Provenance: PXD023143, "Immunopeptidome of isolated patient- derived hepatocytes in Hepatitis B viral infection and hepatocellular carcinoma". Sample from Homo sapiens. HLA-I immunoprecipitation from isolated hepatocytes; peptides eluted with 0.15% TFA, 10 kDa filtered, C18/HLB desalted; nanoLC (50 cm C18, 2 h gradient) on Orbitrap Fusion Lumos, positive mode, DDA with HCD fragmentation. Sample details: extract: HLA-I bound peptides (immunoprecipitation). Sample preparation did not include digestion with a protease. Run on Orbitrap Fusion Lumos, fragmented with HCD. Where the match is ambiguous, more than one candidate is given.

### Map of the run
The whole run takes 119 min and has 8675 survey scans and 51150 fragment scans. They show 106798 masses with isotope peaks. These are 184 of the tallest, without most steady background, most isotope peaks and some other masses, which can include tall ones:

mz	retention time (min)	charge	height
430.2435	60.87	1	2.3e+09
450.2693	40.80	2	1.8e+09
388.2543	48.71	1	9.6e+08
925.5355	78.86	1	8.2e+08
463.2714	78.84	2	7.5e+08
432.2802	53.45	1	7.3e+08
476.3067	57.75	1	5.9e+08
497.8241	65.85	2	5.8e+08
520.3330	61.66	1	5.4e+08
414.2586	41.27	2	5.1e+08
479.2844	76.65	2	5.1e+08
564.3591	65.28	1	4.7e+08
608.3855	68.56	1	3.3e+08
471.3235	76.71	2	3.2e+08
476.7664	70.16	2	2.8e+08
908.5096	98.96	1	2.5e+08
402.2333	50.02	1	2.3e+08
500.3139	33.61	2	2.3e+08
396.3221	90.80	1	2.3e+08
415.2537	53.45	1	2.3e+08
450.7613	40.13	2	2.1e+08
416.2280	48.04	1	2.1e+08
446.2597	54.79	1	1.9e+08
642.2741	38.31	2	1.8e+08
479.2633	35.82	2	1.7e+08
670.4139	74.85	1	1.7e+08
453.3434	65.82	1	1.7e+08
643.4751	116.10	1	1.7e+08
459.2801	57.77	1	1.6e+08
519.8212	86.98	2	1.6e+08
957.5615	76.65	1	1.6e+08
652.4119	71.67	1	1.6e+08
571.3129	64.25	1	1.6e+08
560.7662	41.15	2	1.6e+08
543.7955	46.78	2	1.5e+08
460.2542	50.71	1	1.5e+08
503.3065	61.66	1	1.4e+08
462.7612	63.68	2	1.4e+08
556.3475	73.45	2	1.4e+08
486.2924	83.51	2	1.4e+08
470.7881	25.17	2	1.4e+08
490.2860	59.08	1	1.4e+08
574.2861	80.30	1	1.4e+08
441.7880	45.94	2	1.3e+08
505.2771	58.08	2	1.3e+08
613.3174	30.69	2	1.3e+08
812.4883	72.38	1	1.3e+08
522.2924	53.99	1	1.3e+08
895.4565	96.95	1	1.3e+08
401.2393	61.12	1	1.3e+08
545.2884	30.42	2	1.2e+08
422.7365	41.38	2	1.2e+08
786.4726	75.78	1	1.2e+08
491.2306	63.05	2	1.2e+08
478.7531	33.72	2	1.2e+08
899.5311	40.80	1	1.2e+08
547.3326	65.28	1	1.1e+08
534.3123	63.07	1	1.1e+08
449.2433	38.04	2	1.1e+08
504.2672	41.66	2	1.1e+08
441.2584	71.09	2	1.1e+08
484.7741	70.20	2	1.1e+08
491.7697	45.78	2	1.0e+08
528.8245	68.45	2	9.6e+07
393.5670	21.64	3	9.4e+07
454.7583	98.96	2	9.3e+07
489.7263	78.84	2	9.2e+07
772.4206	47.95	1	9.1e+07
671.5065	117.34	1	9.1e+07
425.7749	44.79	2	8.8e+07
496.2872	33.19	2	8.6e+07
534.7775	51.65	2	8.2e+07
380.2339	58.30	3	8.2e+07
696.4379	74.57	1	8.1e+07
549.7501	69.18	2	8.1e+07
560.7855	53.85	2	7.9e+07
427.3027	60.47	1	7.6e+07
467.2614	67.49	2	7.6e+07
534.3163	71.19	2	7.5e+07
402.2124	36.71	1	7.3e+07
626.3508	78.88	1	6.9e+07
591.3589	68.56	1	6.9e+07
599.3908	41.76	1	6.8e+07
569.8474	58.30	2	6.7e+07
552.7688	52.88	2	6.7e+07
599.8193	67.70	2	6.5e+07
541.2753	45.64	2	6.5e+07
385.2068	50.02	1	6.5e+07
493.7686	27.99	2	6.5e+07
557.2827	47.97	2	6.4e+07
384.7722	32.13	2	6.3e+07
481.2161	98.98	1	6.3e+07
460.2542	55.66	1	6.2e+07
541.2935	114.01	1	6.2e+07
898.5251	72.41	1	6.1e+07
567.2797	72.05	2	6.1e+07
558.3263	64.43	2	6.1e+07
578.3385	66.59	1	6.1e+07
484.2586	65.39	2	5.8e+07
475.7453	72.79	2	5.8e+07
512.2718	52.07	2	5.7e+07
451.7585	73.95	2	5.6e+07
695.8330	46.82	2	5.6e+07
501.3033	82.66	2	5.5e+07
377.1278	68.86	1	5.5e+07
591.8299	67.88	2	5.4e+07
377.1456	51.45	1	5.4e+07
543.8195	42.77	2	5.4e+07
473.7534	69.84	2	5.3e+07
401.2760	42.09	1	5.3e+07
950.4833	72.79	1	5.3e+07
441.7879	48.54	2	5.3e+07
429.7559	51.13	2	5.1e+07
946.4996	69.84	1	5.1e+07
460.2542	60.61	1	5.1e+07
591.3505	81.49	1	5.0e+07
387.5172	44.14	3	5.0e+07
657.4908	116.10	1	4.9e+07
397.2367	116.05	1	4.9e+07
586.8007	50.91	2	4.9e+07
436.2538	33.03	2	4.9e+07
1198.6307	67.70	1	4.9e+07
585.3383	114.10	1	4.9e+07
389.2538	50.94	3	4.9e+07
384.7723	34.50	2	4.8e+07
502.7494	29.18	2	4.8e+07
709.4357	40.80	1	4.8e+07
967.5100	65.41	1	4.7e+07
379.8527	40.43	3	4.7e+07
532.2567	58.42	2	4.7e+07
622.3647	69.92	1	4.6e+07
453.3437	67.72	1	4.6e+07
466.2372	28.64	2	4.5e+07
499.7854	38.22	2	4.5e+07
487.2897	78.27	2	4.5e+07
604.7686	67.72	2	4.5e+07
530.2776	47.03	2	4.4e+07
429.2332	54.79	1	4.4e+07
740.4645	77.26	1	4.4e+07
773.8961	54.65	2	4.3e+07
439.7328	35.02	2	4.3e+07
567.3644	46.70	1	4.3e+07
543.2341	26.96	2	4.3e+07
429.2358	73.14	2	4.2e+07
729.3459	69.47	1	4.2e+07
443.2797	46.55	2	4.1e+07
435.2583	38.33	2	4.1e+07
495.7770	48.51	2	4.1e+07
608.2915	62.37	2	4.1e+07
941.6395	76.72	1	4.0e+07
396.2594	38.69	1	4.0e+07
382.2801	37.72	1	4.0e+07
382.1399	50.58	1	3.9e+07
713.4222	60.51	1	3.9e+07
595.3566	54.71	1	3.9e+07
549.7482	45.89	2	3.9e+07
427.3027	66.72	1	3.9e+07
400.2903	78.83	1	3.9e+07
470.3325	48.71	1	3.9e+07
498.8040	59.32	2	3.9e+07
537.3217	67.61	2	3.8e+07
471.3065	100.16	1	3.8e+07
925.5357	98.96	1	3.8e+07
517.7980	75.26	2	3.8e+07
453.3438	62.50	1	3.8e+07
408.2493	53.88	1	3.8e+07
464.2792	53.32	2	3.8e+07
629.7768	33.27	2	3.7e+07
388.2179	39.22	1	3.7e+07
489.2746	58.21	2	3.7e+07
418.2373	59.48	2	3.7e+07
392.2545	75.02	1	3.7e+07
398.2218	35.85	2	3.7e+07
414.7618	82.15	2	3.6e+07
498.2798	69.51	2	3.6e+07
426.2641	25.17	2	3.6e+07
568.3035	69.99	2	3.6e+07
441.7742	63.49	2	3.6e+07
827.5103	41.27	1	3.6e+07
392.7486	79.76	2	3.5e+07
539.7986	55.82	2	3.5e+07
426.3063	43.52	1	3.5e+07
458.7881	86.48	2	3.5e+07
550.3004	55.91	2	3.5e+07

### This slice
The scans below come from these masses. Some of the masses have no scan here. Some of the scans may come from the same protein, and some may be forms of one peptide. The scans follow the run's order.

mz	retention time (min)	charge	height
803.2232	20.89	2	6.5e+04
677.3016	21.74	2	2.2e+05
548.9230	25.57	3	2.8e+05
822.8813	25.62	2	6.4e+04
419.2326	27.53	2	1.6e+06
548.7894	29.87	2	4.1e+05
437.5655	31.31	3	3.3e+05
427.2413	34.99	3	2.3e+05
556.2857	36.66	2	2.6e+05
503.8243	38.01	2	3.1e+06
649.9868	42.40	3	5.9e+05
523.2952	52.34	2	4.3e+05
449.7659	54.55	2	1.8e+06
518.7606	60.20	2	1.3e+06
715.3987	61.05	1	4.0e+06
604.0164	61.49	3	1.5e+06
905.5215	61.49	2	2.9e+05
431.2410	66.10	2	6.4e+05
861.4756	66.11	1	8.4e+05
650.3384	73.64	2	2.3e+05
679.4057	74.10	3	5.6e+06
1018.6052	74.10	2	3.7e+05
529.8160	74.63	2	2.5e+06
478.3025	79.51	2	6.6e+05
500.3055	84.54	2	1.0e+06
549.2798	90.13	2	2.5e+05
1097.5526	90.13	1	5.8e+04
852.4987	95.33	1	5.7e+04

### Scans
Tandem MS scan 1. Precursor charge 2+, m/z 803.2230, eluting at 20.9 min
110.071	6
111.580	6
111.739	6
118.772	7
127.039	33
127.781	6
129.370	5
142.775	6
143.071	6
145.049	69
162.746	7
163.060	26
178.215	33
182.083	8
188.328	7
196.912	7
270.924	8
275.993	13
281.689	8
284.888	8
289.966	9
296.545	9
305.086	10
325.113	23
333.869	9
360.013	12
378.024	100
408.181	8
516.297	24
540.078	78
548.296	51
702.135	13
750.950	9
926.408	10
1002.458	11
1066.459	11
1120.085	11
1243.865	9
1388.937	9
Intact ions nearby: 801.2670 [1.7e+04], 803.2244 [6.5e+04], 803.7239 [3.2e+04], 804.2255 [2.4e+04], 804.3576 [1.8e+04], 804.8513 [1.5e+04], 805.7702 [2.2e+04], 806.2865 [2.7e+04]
Best candidate: unassigned

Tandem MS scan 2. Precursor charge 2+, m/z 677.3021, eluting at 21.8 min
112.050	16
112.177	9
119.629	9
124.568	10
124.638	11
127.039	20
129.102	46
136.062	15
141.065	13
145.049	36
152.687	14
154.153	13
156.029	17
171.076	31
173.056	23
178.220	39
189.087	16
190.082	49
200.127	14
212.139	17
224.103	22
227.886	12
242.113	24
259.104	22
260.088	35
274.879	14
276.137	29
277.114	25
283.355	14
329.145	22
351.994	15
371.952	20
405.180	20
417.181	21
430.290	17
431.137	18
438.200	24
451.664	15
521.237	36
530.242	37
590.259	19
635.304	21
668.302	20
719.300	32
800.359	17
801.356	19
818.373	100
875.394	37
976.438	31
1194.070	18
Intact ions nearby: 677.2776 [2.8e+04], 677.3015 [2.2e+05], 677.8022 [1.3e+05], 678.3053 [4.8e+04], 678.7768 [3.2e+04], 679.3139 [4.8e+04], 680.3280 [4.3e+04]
Best candidate: M[Oxidation]KENAEVGTTSNG - very strong
Protein: Desmocollin-2 (DSC2, Q02487)
Peak labels:
internal-TS-H2O 171.076
y2-NH3 173.056
internal-TS 189.087
y2 190.082
b2-CH4SO 212.139
y3-H2O 259.104
y3-NH3 260.088
b2 276.137
y3 277.114
b3 405.180
b8^2+ 438.200
b10-H2O^2+ 530.242
b5 590.259
y7 635.304
parent-H2O^2+ 668.302
b6 719.300
b7-H2O 800.359
b7 818.373
b8 875.394
b9 976.438

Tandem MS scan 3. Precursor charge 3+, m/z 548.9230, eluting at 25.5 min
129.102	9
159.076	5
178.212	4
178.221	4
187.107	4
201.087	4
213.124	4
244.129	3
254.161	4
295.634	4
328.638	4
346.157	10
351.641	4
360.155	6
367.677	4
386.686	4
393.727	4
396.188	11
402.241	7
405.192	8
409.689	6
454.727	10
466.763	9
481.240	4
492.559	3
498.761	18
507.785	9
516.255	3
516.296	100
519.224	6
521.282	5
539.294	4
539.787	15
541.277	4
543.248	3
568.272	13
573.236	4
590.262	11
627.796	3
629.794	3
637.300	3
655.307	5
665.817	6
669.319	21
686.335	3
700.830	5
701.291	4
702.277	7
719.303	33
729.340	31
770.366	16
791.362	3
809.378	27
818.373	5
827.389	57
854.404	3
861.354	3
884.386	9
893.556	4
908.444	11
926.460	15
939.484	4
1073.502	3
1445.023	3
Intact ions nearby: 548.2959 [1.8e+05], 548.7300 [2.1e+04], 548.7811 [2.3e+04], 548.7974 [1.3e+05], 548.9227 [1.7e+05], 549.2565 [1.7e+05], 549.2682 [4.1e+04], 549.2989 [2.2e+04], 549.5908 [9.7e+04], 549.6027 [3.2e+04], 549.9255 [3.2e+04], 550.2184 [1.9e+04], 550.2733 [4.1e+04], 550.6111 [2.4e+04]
Relative to scan 2, the neutral mass is about 291.16 Da heavier. The peaks in common include scan 2's b5, b6 and b7. Shifted by that mass: scan 2's y2 to 481.240 (y4 here), y3 to 568.272 (y5 here), y7 to 926.460 (y9 here).
Best candidate: M[Oxidation]KENAEVGTTSNGYK - very strong
Protein: Desmocollin-2 (DSC2, Q02487)
Peak labels:
y1-H2O 129.102
internal-GT 159.076
internal-AE 201.087
b5^2+ 295.634
b6-NH3^2+ 351.641
b6^2+ 360.155
y8-H2O^2+ 405.192
b7^2+ 409.689
y9-H2O^2+ 454.727
y4 481.240
b4 519.224
parent-NH3^3+ 543.248
y5 568.272
b5-NH3 573.236
b5 590.262
b6-CH4SO 655.307
y6 669.319
b6-H2O 701.291
b6-NH3 702.277
b6 719.303
y7 770.366
y8-H2O 809.378
b7 818.373
y8 827.389
y9-H2O 908.444
y9 926.460

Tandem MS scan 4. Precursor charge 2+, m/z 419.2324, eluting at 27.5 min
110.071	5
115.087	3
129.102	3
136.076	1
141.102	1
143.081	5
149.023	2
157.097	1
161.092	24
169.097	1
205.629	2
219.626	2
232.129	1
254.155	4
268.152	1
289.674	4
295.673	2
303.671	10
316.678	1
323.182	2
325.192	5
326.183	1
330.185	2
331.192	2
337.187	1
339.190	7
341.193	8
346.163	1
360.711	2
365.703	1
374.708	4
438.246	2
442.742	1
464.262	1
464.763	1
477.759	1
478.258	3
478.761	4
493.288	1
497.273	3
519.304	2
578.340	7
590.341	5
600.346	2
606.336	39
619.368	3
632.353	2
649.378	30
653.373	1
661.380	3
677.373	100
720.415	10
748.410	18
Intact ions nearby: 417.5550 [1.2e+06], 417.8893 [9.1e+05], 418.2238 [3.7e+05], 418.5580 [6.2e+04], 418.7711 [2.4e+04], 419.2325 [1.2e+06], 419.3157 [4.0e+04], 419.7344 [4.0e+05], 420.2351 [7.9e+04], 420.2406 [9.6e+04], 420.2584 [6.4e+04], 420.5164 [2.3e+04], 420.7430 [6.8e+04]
Best candidate: SPRPPAAAA - very strong
Protein: Metal transporter CNNM1 (CNNM1, Q9NRU3)
Peak labels:
internal-PA-CO 141.102
y2-H2O 143.081
a2 157.097
y2 161.092
internal-PA 169.097
b4^2+ 219.626
y3 232.129
b5^2+ 268.152
b6^2+ 303.671
b3-H2O 323.182
b7-H2O^2+ 330.185
internal-PPAA 337.187
b7^2+ 339.190
b3 341.193
b8-H2O^2+ 365.703
b8^2+ 374.708
b4 438.246
y6 497.273
internal-PRPPA 519.304
a6 578.340
internal-PRPPAA 590.341
b6 606.336
a7 649.378
y7 653.373
b7 677.373
a8 720.415
b8 748.410

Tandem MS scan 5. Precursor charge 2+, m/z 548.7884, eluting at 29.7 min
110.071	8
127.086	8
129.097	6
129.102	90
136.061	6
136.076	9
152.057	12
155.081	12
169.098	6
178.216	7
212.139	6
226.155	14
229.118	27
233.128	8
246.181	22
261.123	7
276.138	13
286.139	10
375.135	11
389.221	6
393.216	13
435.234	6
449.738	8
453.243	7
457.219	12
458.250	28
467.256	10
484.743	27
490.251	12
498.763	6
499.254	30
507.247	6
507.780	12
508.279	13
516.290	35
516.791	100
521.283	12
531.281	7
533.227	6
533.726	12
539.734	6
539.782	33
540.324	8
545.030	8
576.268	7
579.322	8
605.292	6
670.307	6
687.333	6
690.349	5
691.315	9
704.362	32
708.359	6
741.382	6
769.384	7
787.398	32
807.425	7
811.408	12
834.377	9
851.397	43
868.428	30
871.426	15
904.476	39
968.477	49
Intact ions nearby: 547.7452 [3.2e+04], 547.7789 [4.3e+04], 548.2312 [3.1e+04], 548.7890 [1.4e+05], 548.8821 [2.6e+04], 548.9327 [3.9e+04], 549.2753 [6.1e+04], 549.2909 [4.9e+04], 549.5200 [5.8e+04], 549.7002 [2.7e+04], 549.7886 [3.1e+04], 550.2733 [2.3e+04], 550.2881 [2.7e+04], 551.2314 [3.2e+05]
Best candidate: KPYESVM[Oxidation]KV - very strong
Protein: Adenylosuccinate lyase (ADSL, P30566)
Peak labels:
imm(Y) 136.076
b2 226.155
y2 246.181
b3 389.221
y3 393.216
y8^2+ 484.743
b8^2+ 490.251
parent-CH4SO^2+ 516.791
parent-H2O^2+ 539.782
internal-PYESV 576.268
y5 579.322
b5 605.292
b6-NH3 687.333
y6-H2O 690.349
b6 704.362
y6 708.359
b7-CH4SO 787.398
y7-CH4SO 807.425
b7-NH3 834.377
b7 851.397
y7 871.426
y8-CH4SO 904.476
y8 968.477

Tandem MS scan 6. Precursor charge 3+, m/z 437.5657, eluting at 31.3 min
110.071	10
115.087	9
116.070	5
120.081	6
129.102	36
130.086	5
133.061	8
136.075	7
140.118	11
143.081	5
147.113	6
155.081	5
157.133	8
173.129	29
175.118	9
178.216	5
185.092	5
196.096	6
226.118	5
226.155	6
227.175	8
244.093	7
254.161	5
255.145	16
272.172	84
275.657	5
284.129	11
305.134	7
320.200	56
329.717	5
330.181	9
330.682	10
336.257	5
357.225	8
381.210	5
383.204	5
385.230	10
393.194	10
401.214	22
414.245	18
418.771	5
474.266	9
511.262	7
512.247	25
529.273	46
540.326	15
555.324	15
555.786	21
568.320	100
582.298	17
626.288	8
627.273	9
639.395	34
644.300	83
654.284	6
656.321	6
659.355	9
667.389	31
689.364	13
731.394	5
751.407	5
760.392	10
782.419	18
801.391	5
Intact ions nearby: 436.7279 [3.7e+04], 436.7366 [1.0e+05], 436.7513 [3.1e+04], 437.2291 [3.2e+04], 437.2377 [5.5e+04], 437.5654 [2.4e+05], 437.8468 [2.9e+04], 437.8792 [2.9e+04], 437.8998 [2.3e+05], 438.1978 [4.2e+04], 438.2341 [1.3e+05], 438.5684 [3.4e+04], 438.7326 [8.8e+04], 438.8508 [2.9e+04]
Best candidate: SIRGPGVDQEPR - very strong
Protein: Desmocollin-2 (DSC2, Q02487)
Peak labels:
internal-GP 155.081
a2 173.129
y1 175.118
internal-DQ 244.093
y2-H2O 254.161
y2-NH3 255.145
y2 272.172
b6-H2O^2+ 275.657
b3 357.225
y3-H2O 383.204
y3 401.214
b4 414.245
y4-H2O 511.262
y4-NH3 512.247
y4 529.273
a6 540.326
y10^2+ 555.786
b6 568.320
y5-H2O 626.288
y5-NH3 627.273
a7 639.395
y5 644.300
b7 667.389
b8 782.419

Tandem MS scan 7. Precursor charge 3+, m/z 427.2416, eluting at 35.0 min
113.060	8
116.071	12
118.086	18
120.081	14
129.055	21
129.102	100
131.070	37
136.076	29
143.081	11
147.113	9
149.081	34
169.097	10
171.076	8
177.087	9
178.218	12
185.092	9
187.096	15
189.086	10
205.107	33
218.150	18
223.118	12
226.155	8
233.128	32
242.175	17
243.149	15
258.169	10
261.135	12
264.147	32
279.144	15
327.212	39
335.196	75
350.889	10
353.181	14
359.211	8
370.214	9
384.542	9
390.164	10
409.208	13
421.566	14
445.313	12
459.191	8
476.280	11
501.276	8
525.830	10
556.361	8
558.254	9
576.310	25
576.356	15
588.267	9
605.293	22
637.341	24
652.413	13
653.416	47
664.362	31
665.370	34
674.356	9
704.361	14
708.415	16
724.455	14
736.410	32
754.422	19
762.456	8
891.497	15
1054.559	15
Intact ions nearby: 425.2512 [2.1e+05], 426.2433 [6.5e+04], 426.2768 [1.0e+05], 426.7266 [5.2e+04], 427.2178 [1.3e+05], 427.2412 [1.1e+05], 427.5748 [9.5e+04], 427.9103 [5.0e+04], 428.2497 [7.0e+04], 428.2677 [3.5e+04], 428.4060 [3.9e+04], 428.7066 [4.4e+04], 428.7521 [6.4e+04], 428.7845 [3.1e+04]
Relative to scan 5, this peptide measures about 183.14 Da heavier. The peaks in common include that scan's b2, b5 and b6. Moved by the same mass, divided by the ion's charge: scan 5's y3 to 576.356 (y5 here), y5 to 762.456 (y7 here), y6 to 891.497 (y8 here), y7 to 1054.559 (y9 here), y8^2+ to 576.310 (y10^2+ here).
Best candidate: KPYESVMKVKA - very strong
Protein: Adenylosuccinate lyase (ADSL, P30566)
Peak labels:
imm(Y) 136.076
y2 218.150
b2 226.155
y10^3+ 384.542
parent-NH3^3+ 421.566
y4 445.313
y10^2+ 576.310
y5 576.356
b5-NH3 588.267
b5 605.293
b6 704.361
y7 762.456
y8 891.497
y9 1054.559

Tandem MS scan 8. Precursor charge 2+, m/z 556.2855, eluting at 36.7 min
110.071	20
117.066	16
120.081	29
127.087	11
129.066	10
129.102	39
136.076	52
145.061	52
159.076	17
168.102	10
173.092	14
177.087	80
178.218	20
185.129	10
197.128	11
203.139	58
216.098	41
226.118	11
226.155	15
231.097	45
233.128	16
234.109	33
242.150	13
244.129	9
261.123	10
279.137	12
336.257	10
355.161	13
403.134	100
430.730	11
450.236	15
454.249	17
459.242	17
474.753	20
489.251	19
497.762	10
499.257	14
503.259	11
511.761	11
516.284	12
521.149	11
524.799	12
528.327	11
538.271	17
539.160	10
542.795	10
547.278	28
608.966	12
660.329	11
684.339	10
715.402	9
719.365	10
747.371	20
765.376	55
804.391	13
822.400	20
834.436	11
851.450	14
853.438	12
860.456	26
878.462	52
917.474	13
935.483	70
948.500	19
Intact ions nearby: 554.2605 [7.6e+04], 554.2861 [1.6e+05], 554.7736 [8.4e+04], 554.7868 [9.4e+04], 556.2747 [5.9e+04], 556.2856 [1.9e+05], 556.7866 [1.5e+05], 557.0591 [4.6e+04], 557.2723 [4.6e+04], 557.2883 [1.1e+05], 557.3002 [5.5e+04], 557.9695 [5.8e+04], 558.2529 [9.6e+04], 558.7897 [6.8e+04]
Best candidate: YPKTSTSLGSA - very strong
Protein: Phosphatidylinositol 3,4,5-trisphosphate-dependent Rac exchanger 2 protein (PREX2, Q70Z35)
Peak labels:
internal-GS-CO 117.066
imm(Y) 136.076
internal-GS 145.061
y2-H2O 159.076
y2 177.087
y3-H2O 216.098
internal-PK 226.155
a2 233.128
y3 234.109
b2 261.123
b8-H2O^2+ 430.730
b9-H2O^2+ 459.242
y10^2+ 474.753
b10^2+ 511.761
parent-H2O^2+ 547.278
b6-H2O 660.329
b7-H2O 747.371
b7 765.376
y9 851.450
b8-H2O 860.456
b8 878.462
b9-H2O 917.474
b9 935.483
y10 948.500

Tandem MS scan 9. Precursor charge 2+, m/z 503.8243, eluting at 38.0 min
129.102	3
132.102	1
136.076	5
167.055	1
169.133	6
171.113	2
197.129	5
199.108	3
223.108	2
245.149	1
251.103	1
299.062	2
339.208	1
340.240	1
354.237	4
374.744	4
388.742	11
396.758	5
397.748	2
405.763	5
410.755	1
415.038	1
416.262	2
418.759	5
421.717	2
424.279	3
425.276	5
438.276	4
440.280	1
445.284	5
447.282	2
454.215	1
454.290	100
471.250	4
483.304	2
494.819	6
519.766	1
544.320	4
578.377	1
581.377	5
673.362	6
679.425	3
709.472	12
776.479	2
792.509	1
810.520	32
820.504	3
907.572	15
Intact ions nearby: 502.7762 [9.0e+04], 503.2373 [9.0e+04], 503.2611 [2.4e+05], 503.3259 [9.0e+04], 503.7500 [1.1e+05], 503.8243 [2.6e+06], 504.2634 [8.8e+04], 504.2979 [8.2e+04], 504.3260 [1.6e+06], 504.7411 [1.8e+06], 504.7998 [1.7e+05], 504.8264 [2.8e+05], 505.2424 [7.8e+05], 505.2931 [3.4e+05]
Best candidate: VPTKRPPVL - very strong
Protein: Large ribosomal subunit protein eL8 (RPL7A, P62424)
Peak labels:
y1 132.102
a2 169.133
internal-PT-CO 171.113
b2 197.129
internal-PT 199.108
b7^2+ 388.742
y7-H2O^2+ 396.758
y7^2+ 405.763
y4 425.276
b8^2+ 438.276
y8-H2O^2+ 445.284
y8^2+ 454.290
internal-PTKR 483.304
parent-H2O^2+ 494.819
y5 581.377
b6 679.425
y6 709.472
b7 776.479
y7-H2O 792.509
y7 810.520
y8 907.572

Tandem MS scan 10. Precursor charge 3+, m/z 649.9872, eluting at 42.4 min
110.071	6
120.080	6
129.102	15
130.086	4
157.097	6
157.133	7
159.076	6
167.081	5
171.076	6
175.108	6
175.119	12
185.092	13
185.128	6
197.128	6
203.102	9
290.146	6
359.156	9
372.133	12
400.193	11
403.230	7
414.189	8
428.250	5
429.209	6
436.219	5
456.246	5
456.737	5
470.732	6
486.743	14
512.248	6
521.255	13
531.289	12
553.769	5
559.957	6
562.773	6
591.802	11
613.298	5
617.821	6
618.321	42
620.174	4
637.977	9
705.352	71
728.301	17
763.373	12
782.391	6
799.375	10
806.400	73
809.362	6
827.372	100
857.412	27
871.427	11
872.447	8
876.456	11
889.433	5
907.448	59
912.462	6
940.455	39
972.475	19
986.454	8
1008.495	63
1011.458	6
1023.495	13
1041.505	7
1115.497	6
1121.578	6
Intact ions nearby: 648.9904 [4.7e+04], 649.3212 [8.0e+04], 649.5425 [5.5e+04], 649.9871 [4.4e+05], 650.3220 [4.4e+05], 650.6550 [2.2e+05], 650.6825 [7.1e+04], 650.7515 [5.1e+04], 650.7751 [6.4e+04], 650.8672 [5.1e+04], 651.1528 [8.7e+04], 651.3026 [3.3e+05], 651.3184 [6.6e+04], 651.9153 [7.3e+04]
Best candidate: SM[Oxidation]HPTTGVITTTSSQLDR - very strong
Protein: Desmocollin-2 (DSC2, Q02487)
Peak labels:
imm(H) 110.071
internal-GV-CO 129.102
internal-GV 157.097
internal-TG 159.076
b2-CH4SO 171.076
internal-TT-CO 175.108
y1 175.119
internal-TT-H2O 185.092
internal-TT 203.102
y2 290.146
b3 372.133
y3 403.230
b8^2+ 414.189
internal-PTTGV 456.246
b9^2+ 470.732
b10-H2O^2+ 512.248
b10^2+ 521.255
y4 531.289
b11-H2O^2+ 562.773
b12-H2O^2+ 613.298
y5 618.321
y6 705.352
b7 728.301
b8-CH4SO 763.373
a8 799.375
y7 806.400
b8-H2O 809.362
b8 827.372
b9-CH4SO 876.456
y8-H2O 889.433
y8 907.448
a9 912.462
b9 940.455
y9 1008.495
b10-H2O 1023.495
b10 1041.505
y10 1121.578

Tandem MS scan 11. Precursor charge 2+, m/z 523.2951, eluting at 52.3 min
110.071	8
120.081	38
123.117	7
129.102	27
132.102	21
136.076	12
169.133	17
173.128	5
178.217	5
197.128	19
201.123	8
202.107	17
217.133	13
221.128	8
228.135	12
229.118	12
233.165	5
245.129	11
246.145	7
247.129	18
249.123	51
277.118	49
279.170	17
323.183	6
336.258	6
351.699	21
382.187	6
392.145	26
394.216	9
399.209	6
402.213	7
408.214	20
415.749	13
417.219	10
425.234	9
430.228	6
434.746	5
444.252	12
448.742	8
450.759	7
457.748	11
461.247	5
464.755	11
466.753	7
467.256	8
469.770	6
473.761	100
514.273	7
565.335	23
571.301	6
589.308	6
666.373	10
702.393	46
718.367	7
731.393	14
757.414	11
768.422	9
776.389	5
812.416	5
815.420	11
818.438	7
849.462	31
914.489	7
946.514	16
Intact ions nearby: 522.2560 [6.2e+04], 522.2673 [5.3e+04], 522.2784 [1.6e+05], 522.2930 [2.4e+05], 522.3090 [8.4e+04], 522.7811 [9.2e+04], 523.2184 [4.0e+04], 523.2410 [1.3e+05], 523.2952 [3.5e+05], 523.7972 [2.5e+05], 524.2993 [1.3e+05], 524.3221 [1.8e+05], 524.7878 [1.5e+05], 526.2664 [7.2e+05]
Best candidate: VPFHGKTFI - very strong
Protein: StAR-related lipid transfer protein 3 (STARD3, Q14849)
Peak labels:
imm(H) 110.071
imm(F) 120.081
y1 132.102
a2 169.133
b2 197.128
internal-PF-CO 217.133
internal-TF-CO 221.128
internal-PF 245.129
y4-NH3^2+ 246.145
internal-TF 249.123
y2 279.170
internal-HGK 323.183
y6^2+ 351.699
internal-PFH 382.187
y7^2+ 425.234
b8-H2O^2+ 448.742
b8^2+ 457.748
y8-H2O^2+ 464.755
y8^2+ 473.761
y5 565.335
b6 666.373
y6 702.393
y7 849.462
b8 914.489
y8 946.514

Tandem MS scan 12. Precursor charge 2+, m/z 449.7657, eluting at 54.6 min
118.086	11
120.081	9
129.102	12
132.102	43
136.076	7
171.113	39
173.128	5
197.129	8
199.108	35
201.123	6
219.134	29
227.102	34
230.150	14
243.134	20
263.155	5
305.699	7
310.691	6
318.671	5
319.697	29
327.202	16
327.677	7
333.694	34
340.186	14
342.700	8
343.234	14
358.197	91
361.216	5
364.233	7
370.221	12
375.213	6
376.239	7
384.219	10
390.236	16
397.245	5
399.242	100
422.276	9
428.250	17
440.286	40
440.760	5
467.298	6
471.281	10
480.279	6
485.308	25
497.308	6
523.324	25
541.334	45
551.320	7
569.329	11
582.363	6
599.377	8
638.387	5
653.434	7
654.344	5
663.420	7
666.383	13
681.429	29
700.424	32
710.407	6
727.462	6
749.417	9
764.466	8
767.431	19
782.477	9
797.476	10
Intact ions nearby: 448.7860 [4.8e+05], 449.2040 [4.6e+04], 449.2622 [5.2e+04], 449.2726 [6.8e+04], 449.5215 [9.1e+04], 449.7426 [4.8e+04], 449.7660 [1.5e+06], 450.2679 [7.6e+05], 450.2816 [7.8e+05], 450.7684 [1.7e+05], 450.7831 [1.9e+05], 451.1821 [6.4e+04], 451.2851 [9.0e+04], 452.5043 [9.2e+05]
Best candidate: TPTKIPEI - very strong
Protein: Ferroportin (SLC40A1, Q9NP59)
Peak labels:
y1 132.102
a2 171.113
b2 199.108
internal-PE 227.102
internal-TK 230.150
y2-H2O 243.134
b6-H2O^2+ 310.691
b6^2+ 319.697
internal-PTK 327.202
y3-H2O 340.186
internal-TKI 343.234
y3 358.197
b7-H2O^2+ 375.213
b7^2+ 384.219
y7-H2O^2+ 390.236
y7^2+ 399.242
b4 428.250
internal-PTKI 440.286
parent-H2O^2+ 440.760
y4 471.281
b5-H2O 523.324
b5 541.334
y5 599.377
b6 638.387
internal-PTKIPE 666.383
y6 700.424
b7-H2O 749.417
b7 767.431
y7 797.476
Looks chimeric with: KLGSVPVTV/2 at m/z 450.28, with y1 118.086, y2 219.134, b5 485.308, b6 582.363, b7 681.429, b8 782.477

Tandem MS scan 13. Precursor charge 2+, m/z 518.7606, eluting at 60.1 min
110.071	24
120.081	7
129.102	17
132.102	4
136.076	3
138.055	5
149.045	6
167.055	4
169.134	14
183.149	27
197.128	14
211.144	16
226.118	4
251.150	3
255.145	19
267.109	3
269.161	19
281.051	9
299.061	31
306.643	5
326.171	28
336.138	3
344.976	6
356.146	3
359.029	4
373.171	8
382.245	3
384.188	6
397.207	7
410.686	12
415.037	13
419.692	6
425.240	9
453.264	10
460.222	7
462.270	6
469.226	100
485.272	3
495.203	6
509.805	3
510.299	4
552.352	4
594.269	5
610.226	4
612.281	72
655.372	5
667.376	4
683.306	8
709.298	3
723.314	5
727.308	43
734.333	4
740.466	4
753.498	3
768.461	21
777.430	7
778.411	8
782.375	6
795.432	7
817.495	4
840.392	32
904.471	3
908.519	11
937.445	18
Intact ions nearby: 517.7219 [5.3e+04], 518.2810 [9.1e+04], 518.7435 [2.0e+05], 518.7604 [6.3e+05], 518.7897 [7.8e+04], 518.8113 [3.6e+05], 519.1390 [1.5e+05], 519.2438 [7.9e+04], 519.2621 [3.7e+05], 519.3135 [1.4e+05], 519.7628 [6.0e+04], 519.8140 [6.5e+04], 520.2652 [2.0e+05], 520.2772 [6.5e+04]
Best candidate: VPLDPMEHV - very strong
Protein: Pumilio homolog 1 (PUM1, Q14671)
Peak labels:
imm(H) 110.071
a2 169.134
internal-PL-CO 183.149
b2 197.128
internal-PL 211.144
y2 255.145
internal-EH 267.109
y5^2+ 306.643
internal-PLD 326.171
y3 384.188
b4 425.240
b8^2+ 460.222
y8^2+ 469.226
internal-PMEH 495.203
y5-H2O 594.269
y5 612.281
internal-PLDPME 683.306
y6-H2O 709.298
y6 727.308
b7 782.375
y7 840.392
y8 937.445

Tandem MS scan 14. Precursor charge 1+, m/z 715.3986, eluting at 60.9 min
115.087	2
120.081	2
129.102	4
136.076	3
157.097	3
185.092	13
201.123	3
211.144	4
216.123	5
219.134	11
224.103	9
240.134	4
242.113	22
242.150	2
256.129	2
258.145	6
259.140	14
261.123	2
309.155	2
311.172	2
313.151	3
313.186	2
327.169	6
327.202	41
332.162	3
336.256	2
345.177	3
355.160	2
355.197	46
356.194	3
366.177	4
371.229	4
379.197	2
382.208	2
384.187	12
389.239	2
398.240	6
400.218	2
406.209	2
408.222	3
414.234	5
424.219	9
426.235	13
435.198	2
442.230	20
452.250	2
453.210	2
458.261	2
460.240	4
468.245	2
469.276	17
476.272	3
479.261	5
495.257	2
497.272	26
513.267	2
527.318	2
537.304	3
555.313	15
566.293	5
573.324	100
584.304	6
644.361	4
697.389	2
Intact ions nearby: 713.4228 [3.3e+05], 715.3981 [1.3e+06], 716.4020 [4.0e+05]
Best candidate: AAPSGLSL - very strong
Protein: Phosphatidylinositol 3,4,5-trisphosphate-dependent Rac exchanger 2 protein (PREX2, Q70Z35)
Peak labels:
a2 115.087
internal-PS-CO 157.097
internal-PS 185.092
y2-H2O 201.123
y2 219.134
internal-PSG-H2O 224.103
b3 240.134
internal-PSG 242.113
internal-APS 256.129
internal-SGL 258.145
b4-H2O 309.155
internal-APSG 313.151
b4 327.169
internal-SGLS 345.177
internal-PSGL 355.197
a5 356.194
b5-H2O 366.177
y4-H2O 371.229
b5 384.187
y4 389.239
internal-PSGLS 442.230
y5-H2O 458.261
a6 469.276
y5 476.272
b6-H2O 479.261
b6 497.272
y6-H2O 555.313
b7-H2O 566.293
y6 573.324
b7 584.304
y7 644.361
parent-H2O 697.389

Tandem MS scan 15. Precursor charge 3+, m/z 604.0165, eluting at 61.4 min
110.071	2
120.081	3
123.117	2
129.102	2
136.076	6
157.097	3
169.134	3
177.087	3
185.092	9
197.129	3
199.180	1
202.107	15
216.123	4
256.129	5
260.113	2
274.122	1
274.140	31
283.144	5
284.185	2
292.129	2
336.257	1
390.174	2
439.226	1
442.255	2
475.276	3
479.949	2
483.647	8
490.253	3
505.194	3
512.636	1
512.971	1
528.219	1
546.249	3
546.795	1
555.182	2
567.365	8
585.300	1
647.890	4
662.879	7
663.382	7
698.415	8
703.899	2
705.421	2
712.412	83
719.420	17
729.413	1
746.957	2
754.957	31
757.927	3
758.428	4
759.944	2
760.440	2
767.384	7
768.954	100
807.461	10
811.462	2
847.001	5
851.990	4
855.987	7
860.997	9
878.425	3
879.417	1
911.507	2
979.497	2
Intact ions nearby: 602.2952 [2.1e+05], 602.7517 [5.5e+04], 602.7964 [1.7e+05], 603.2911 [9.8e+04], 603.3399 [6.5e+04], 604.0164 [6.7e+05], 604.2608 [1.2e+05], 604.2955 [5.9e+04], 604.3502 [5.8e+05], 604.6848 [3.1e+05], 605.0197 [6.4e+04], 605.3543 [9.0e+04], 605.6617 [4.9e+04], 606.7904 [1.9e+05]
Best candidate: VPVGPRPPRGPLAELPSA - very strong
Protein: 182 kDa tankyrase-1-binding protein (TNKS1BP1, Q9C0C2)
Peak labels:
internal-VG-CO 129.102
internal-VG 157.097
a2 169.134
y2 177.087
internal-PS 185.092
b2 197.129
y3-H2O 256.129
y3 274.140
b13^2+ 647.890
b14-NH3^2+ 703.899
b14^2+ 712.412
y14^2+ 729.413
y15^2+ 757.927
y15^2+ isotope 758.428
b15-H2O^2+ 759.944
b15-NH3^2+ 760.440
b15^2+ 768.954
y16^2+ 807.461
b17-H2O^2+ 851.990
y17^2+ 855.987
b17^2+ 860.997

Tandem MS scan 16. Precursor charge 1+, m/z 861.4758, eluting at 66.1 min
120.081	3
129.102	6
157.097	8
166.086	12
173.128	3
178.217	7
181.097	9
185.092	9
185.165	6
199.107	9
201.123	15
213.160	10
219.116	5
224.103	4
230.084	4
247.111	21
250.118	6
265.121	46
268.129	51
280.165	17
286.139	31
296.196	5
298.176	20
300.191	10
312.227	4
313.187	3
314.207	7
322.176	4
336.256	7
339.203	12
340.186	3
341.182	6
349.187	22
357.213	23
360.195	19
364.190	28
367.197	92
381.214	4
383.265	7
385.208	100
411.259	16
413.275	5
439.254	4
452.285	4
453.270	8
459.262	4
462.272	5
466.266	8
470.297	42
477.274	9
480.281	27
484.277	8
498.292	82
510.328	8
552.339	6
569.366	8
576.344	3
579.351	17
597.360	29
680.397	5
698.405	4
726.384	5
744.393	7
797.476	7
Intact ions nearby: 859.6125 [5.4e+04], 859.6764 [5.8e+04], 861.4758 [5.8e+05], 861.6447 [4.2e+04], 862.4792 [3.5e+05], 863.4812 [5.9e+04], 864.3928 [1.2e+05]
Best candidate: SPTVIVM[Oxidation]V - very strong
Protein: 6-phosphofructo-2-kinase/fructose-2,6-bisphosphatase 3 (PFKFB3, Q16875)
Peak labels:
a2 157.097
internal-PT-H2O 181.097
b2 185.092
internal-VI-CO 185.165
internal-PT 199.107
y2-CH4SO 201.123
internal-VI 213.160
y2-H2O 247.111
y2 265.121
internal-PTV-H2O 280.165
b3 286.139
internal-TVI-H2O 296.196
internal-PTV 298.176
y3-CH4SO 300.191
internal-VIV 312.227
internal-TVI 314.207
a4 357.213
internal-IVM[Oxidation] 360.195
y3 364.190
b4-H2O 367.197
b4 385.208
internal-PTVI 411.259
y4-CH4SO 413.275
y4-H2O 459.262
a5 470.297
y4 477.274
b5-H2O 480.281
b5 498.292
internal-PTVIV 510.328
a6 569.366
y5 576.344
b6-H2O 579.351
b6 597.360
b7-CH4SO 680.397
b7-H2O 726.384
b7 744.393
parent-CH4SO 797.476

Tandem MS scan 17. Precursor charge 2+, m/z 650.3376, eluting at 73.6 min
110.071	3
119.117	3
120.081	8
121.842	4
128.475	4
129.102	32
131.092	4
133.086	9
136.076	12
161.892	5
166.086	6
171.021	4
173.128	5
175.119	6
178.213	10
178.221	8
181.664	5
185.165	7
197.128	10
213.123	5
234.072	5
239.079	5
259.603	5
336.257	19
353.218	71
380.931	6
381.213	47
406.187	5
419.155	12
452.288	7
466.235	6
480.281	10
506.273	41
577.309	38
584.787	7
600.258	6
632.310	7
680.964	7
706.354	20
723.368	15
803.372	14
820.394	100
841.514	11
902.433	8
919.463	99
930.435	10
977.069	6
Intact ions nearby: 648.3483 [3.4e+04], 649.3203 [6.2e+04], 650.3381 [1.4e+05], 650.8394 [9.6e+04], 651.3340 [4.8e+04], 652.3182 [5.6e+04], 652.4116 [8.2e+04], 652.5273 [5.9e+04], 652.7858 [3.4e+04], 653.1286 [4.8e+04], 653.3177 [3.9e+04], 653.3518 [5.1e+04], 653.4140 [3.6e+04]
Best candidate: [Gln->pyro-Glu]-QIGVVNEAPFSR - very strong
Protein: Desmocollin-2 (DSC2, Q02487)
Peak labels:
imm(F) 120.081
y1 175.119
a2 197.128
a4 353.218
b4 381.213
a5 452.288
b5 480.281
y4 506.273
y5 577.309
y6 706.354
b7 723.368
y7-NH3 803.372
y7 820.394
y8-NH3 902.433
y8 919.463

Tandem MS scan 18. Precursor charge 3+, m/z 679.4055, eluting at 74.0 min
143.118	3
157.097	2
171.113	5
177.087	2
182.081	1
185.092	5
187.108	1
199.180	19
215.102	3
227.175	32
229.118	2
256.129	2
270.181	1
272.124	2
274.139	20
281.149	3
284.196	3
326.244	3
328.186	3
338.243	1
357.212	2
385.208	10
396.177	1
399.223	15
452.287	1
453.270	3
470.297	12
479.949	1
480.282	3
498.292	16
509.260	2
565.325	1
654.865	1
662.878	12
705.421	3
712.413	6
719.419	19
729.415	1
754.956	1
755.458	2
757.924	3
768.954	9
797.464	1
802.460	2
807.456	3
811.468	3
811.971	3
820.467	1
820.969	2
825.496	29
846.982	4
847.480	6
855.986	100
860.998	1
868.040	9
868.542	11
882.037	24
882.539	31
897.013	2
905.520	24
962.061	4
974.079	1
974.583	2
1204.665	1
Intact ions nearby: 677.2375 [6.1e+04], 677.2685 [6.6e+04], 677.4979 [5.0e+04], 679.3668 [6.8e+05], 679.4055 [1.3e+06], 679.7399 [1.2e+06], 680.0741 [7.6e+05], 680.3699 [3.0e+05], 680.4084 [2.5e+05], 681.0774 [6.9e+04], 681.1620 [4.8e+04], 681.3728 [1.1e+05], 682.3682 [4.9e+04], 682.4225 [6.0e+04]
Compared with scan 15, the neutral mass is about 226.17 Da heavier. Recurring here: scan 15's y2, y3, y14^2+, y15^2+, y16^2+ and y17^2+. Moved by the same mass, divided by the ion's charge: that scan's b14^2+ to 825.496 (b16^2+ here), b15^2+ to 882.037 (b17^2+ here), b17^2+ to 974.079 (b19^2+ here).
Best candidate: LLVPVGPRPPRGPLAELPSA - very strong
Protein: 182 kDa tankyrase-1-binding protein (TNKS1BP1, Q9C0C2)
Peak labels:
internal-VG 157.097
y2 177.087
internal-PS 185.092
a2 199.180
b2 227.175
y3-H2O 256.129
y3 274.139
b3 326.244
y14^2+ 729.415
y15^2+ 757.924
y16^2+ 807.456
b16^2+ 825.496
y17-H2O^2+ 846.982
y17-NH3^2+ 847.480
y17^2+ 855.986
b17^2+ 882.037
b17^2+ isotope 882.539
y18-NH3^2+ 897.013
y18^2+ 905.520
y19^2+ 962.061
b19^2+ 974.079
b19^2+ isotope 974.583
y12 1204.665

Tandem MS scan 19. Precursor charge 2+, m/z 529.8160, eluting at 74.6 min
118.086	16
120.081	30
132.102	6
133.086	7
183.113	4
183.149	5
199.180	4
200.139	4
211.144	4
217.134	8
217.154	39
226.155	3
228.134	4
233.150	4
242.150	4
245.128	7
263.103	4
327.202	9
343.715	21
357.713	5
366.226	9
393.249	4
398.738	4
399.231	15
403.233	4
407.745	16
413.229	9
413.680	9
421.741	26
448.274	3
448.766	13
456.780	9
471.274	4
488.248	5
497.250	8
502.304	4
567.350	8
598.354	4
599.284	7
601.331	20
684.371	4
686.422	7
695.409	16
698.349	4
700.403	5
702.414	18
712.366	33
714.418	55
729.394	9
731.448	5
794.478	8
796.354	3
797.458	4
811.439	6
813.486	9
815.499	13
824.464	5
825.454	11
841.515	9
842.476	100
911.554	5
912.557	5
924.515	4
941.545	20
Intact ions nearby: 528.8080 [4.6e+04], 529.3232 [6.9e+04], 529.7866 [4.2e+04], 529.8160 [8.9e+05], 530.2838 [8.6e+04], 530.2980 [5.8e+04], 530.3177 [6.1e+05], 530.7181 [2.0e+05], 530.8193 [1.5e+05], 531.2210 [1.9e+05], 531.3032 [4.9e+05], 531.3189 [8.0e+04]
Best candidate: FPKDLIQVV - very strong
Protein: Transport and Golgi organization protein 1 homolog (MIA3, Q5JRA6)
Peak labels:
y1 118.086
imm(F) 120.081
internal-QV-CO 200.139
a2 217.134
y2 217.154
internal-PK 226.155
internal-QV 228.134
internal-IQ 242.150
b2 245.128
y3-H2O 327.202
b6^2+ 357.713
b7-NH3^2+ 413.229
b7^2+ 421.741
b8^2+ 471.274
b4 488.248
internal-PKDLI 567.350
b5 601.331
a6 686.422
internal-PKDLIQ 695.409
b6 714.418
b7-H2O 824.464
b7-NH3 825.454
b7 842.476
y8 911.554
b8-NH3 924.515
b8 941.545

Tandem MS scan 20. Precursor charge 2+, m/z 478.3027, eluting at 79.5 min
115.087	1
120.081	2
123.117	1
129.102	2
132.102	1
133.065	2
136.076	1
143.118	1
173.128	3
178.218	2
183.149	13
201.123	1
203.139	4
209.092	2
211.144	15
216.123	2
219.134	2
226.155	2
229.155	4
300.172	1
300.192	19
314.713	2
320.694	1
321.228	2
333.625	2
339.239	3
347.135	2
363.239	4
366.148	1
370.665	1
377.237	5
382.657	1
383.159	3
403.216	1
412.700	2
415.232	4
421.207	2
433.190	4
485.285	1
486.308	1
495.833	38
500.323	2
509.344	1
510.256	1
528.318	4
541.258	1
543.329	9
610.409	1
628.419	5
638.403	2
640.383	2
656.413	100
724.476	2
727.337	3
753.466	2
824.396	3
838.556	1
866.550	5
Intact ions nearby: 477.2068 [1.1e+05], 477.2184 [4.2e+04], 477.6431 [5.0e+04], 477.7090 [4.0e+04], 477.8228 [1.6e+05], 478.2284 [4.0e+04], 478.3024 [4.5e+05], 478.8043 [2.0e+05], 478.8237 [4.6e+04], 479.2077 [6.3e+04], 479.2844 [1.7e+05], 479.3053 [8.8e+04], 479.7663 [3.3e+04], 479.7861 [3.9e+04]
Best candidate: KPIFGIPLA - very strong
Protein: RalA-binding protein 1 (RALBP1, Q15311)
Peak labels:
imm(F) 120.081
internal-PI-CO 183.149
y2 203.139
internal-PI 211.144
b2 226.155
y3 300.192
b3-H2O 321.228
b3 339.239
b7^2+ 377.237
internal-PIFG 415.232
b4 486.308
internal-PIFGI 528.318
b5 543.329
a6 628.419
b6-H2O 638.403
b6 656.413
b7 753.466
a8 838.556
b8 866.550

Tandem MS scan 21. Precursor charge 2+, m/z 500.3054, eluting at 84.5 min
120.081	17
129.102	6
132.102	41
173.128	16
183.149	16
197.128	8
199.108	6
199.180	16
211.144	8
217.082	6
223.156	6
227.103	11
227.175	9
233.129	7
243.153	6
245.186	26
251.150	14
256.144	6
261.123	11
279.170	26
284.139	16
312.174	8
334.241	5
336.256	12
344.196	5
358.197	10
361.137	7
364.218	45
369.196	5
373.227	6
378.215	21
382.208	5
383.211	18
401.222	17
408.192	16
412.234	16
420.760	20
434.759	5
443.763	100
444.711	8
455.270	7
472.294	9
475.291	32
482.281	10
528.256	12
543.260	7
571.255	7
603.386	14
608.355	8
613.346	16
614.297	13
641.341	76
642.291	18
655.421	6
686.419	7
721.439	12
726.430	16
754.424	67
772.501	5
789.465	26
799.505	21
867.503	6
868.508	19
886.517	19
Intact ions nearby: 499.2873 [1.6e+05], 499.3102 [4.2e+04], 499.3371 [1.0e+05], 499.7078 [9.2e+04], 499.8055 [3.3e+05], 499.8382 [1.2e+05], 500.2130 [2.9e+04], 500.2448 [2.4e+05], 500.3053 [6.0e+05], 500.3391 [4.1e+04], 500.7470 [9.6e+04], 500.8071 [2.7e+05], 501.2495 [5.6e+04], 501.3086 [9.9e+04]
Best candidate: LPWKPVFI - very strong
Protein: Transport and Golgi organization protein 1 homolog (MIA3, Q5JRA6)
Peak labels:
imm(F) 120.081
y1 132.102
a2 183.149
b2 211.144
y2 279.170
internal-PVF 344.196
internal-PWK 412.234
b7^2+ 434.759
y7^2+ 443.763
internal-KPVF 472.294
y4 475.291
y5 603.386
internal-PWKPV 608.355
b6 721.439
y6 789.465
b7 868.508
y7 886.517

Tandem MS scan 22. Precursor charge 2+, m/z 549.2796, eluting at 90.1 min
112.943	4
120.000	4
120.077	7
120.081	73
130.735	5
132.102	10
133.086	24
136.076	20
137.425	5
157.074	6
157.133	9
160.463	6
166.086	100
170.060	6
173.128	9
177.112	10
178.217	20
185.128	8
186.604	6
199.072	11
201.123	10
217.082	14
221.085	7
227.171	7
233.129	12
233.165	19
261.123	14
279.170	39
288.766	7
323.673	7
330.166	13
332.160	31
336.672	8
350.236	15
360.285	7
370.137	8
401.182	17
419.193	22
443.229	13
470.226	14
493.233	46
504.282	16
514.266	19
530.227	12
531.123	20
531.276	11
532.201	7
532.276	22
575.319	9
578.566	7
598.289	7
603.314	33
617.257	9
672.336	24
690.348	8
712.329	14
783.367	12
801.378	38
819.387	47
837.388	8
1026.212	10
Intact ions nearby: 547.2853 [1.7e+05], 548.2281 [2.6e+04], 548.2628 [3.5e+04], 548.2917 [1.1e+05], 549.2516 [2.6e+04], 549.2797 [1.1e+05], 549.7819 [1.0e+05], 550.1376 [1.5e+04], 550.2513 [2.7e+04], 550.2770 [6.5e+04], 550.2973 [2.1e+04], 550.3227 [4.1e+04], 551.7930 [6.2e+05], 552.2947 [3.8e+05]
Best candidate: PYASLASELF - very strong
Protein: UDP-glucuronosyltransferase 1A4 (UGT1A4, P22310) (or a close relative)
Peak labels:
imm(F) 120.081
imm(Y) 136.076
internal-LA-CO 157.133
y1 166.086
internal-SL-CO 173.128
internal-LA 185.128
internal-SE-H2O 199.072
internal-SL 201.123
internal-SE 217.082
a2 233.129
b2 261.123
y2 279.170
internal-SEL 330.166
b3 332.160
b4-H2O 401.182
b4 419.193
a5 504.282
b5-H2O 514.266
b5 532.276
a6 575.319
b6 603.314
b7-H2O 672.336
b7 690.348
b8-H2O 801.378
b8 819.387

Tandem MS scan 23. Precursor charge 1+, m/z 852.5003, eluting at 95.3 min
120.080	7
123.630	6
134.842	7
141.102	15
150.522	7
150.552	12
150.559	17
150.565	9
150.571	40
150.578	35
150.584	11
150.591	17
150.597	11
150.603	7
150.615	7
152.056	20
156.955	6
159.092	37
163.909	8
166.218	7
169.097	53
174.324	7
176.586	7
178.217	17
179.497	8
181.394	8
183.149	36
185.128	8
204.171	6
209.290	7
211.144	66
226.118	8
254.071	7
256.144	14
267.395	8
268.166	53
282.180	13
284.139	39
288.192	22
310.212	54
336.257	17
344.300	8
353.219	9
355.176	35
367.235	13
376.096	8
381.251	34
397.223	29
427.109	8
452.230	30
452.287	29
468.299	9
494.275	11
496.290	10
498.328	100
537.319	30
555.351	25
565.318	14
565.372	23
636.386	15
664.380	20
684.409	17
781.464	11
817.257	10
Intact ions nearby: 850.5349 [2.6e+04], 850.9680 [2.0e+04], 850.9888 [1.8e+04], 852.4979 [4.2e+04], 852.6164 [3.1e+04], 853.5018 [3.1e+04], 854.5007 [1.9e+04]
Best candidate: APWPIVGL - very strong
Protein: Transmembrane protein 245 (TMEM245, Q9H330)
Peak labels:
a2 141.102
imm(W) 159.092
b2 169.097
y3 288.192
internal-PIV 310.212
b3 355.176
internal-PIVG 367.235
internal-WPI 397.223
b4 452.230
internal-PWPI 494.275
internal-WPIV 496.290
y5 498.328
a5 537.319
b5 565.318
a6 636.386
b6 664.380
y6 684.409
y7 781.464

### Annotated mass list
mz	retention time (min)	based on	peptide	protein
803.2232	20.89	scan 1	unknown	-
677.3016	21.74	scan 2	M[Oxidation]KENAEVGTTSNG	DSC2
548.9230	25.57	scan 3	M[Oxidation]KENAEVGTTSNGYK	DSC2
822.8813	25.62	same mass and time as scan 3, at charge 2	M[Oxidation]KENAEVGTTSNGYK	DSC2
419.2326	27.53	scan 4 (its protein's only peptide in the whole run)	SPRPPAAAA	CNNM1 (rests on one peptide)
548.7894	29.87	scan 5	KPYESVM[Oxidation]KV	ADSL
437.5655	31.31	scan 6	SIRGPGVDQEPR	DSC2
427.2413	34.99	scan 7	KPYESVMKVKA	ADSL
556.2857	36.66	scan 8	YPKTSTSLGSA	PREX2
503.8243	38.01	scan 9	VPTKRPPVL	RPL7A
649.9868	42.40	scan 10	SM[Oxidation]HPTTGVITTTSSQLDR	DSC2
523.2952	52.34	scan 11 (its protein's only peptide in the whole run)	VPFHGKTFI	STARD3 (rests on one peptide)
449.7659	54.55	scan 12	TPTKIPEI	SLC40A1
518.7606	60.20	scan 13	VPLDPMEHV	PUM1
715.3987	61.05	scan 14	AAPSGLSL	PREX2
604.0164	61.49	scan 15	VPVGPRPPRGPLAELPSA	TNKS1BP1
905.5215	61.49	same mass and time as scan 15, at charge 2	VPVGPRPPRGPLAELPSA	TNKS1BP1
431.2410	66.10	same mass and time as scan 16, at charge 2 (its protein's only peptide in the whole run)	SPTVIVM[Oxidation]V	PFKFB3 (rests on one peptide)
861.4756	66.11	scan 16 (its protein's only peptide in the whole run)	SPTVIVM[Oxidation]V	PFKFB3 (rests on one peptide)
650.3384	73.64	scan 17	[Gln->pyro-Glu]-QIGVVNEAPFSR	DSC2
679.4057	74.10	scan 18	LLVPVGPRPPRGPLAELPSA	TNKS1BP1
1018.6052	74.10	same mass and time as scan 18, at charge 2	LLVPVGPRPPRGPLAELPSA	TNKS1BP1
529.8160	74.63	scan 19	FPKDLIQVV	MIA3
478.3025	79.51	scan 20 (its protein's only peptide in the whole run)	KPIFGIPLA	RALBP1 (rests on one peptide)
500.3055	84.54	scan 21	LPWKPVFI	MIA3
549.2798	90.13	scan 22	PYASLASELF	UGT1A4 (or a close relative)
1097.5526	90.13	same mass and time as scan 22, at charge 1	PYASLASELF	UGT1A4 (or a close relative)
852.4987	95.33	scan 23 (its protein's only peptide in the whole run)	APWPIVGL	TMEM245 (rests on one peptide)

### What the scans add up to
- Scans 2, 3, 6, 10 and 17: 5 peptides of Desmocollin-2 (DSC2, Q02487). These scans cover residues 172-183, 296-313, 434-445 and 480-494 of its 901 residues.
- Scans 5 and 7: 2 peptides of Adenylosuccinate lyase (ADSL, P30566). These scans cover residues 470-480 of its 484 residues.
- Scans 8 and 14: 2 peptides of Phosphatidylinositol 3,4,5-trisphosphate-dependent Rac exchanger 2 protein (PREX2, Q70Z35). These scans cover residues 947-957 and 996-1003 of its 1606 residues.
- Scans 15 and 18: 2 peptides of 182 kDa tankyrase-1-binding protein (TNKS1BP1, Q9C0C2). These scans cover residues 59-78 of its 1729 residues.
- Scans 19 and 21: 2 peptides of Transport and Golgi organization protein 1 homolog (MIA3, Q5JRA6). These scans cover residues 97-105 and 1177-1184 of its 1907 residues.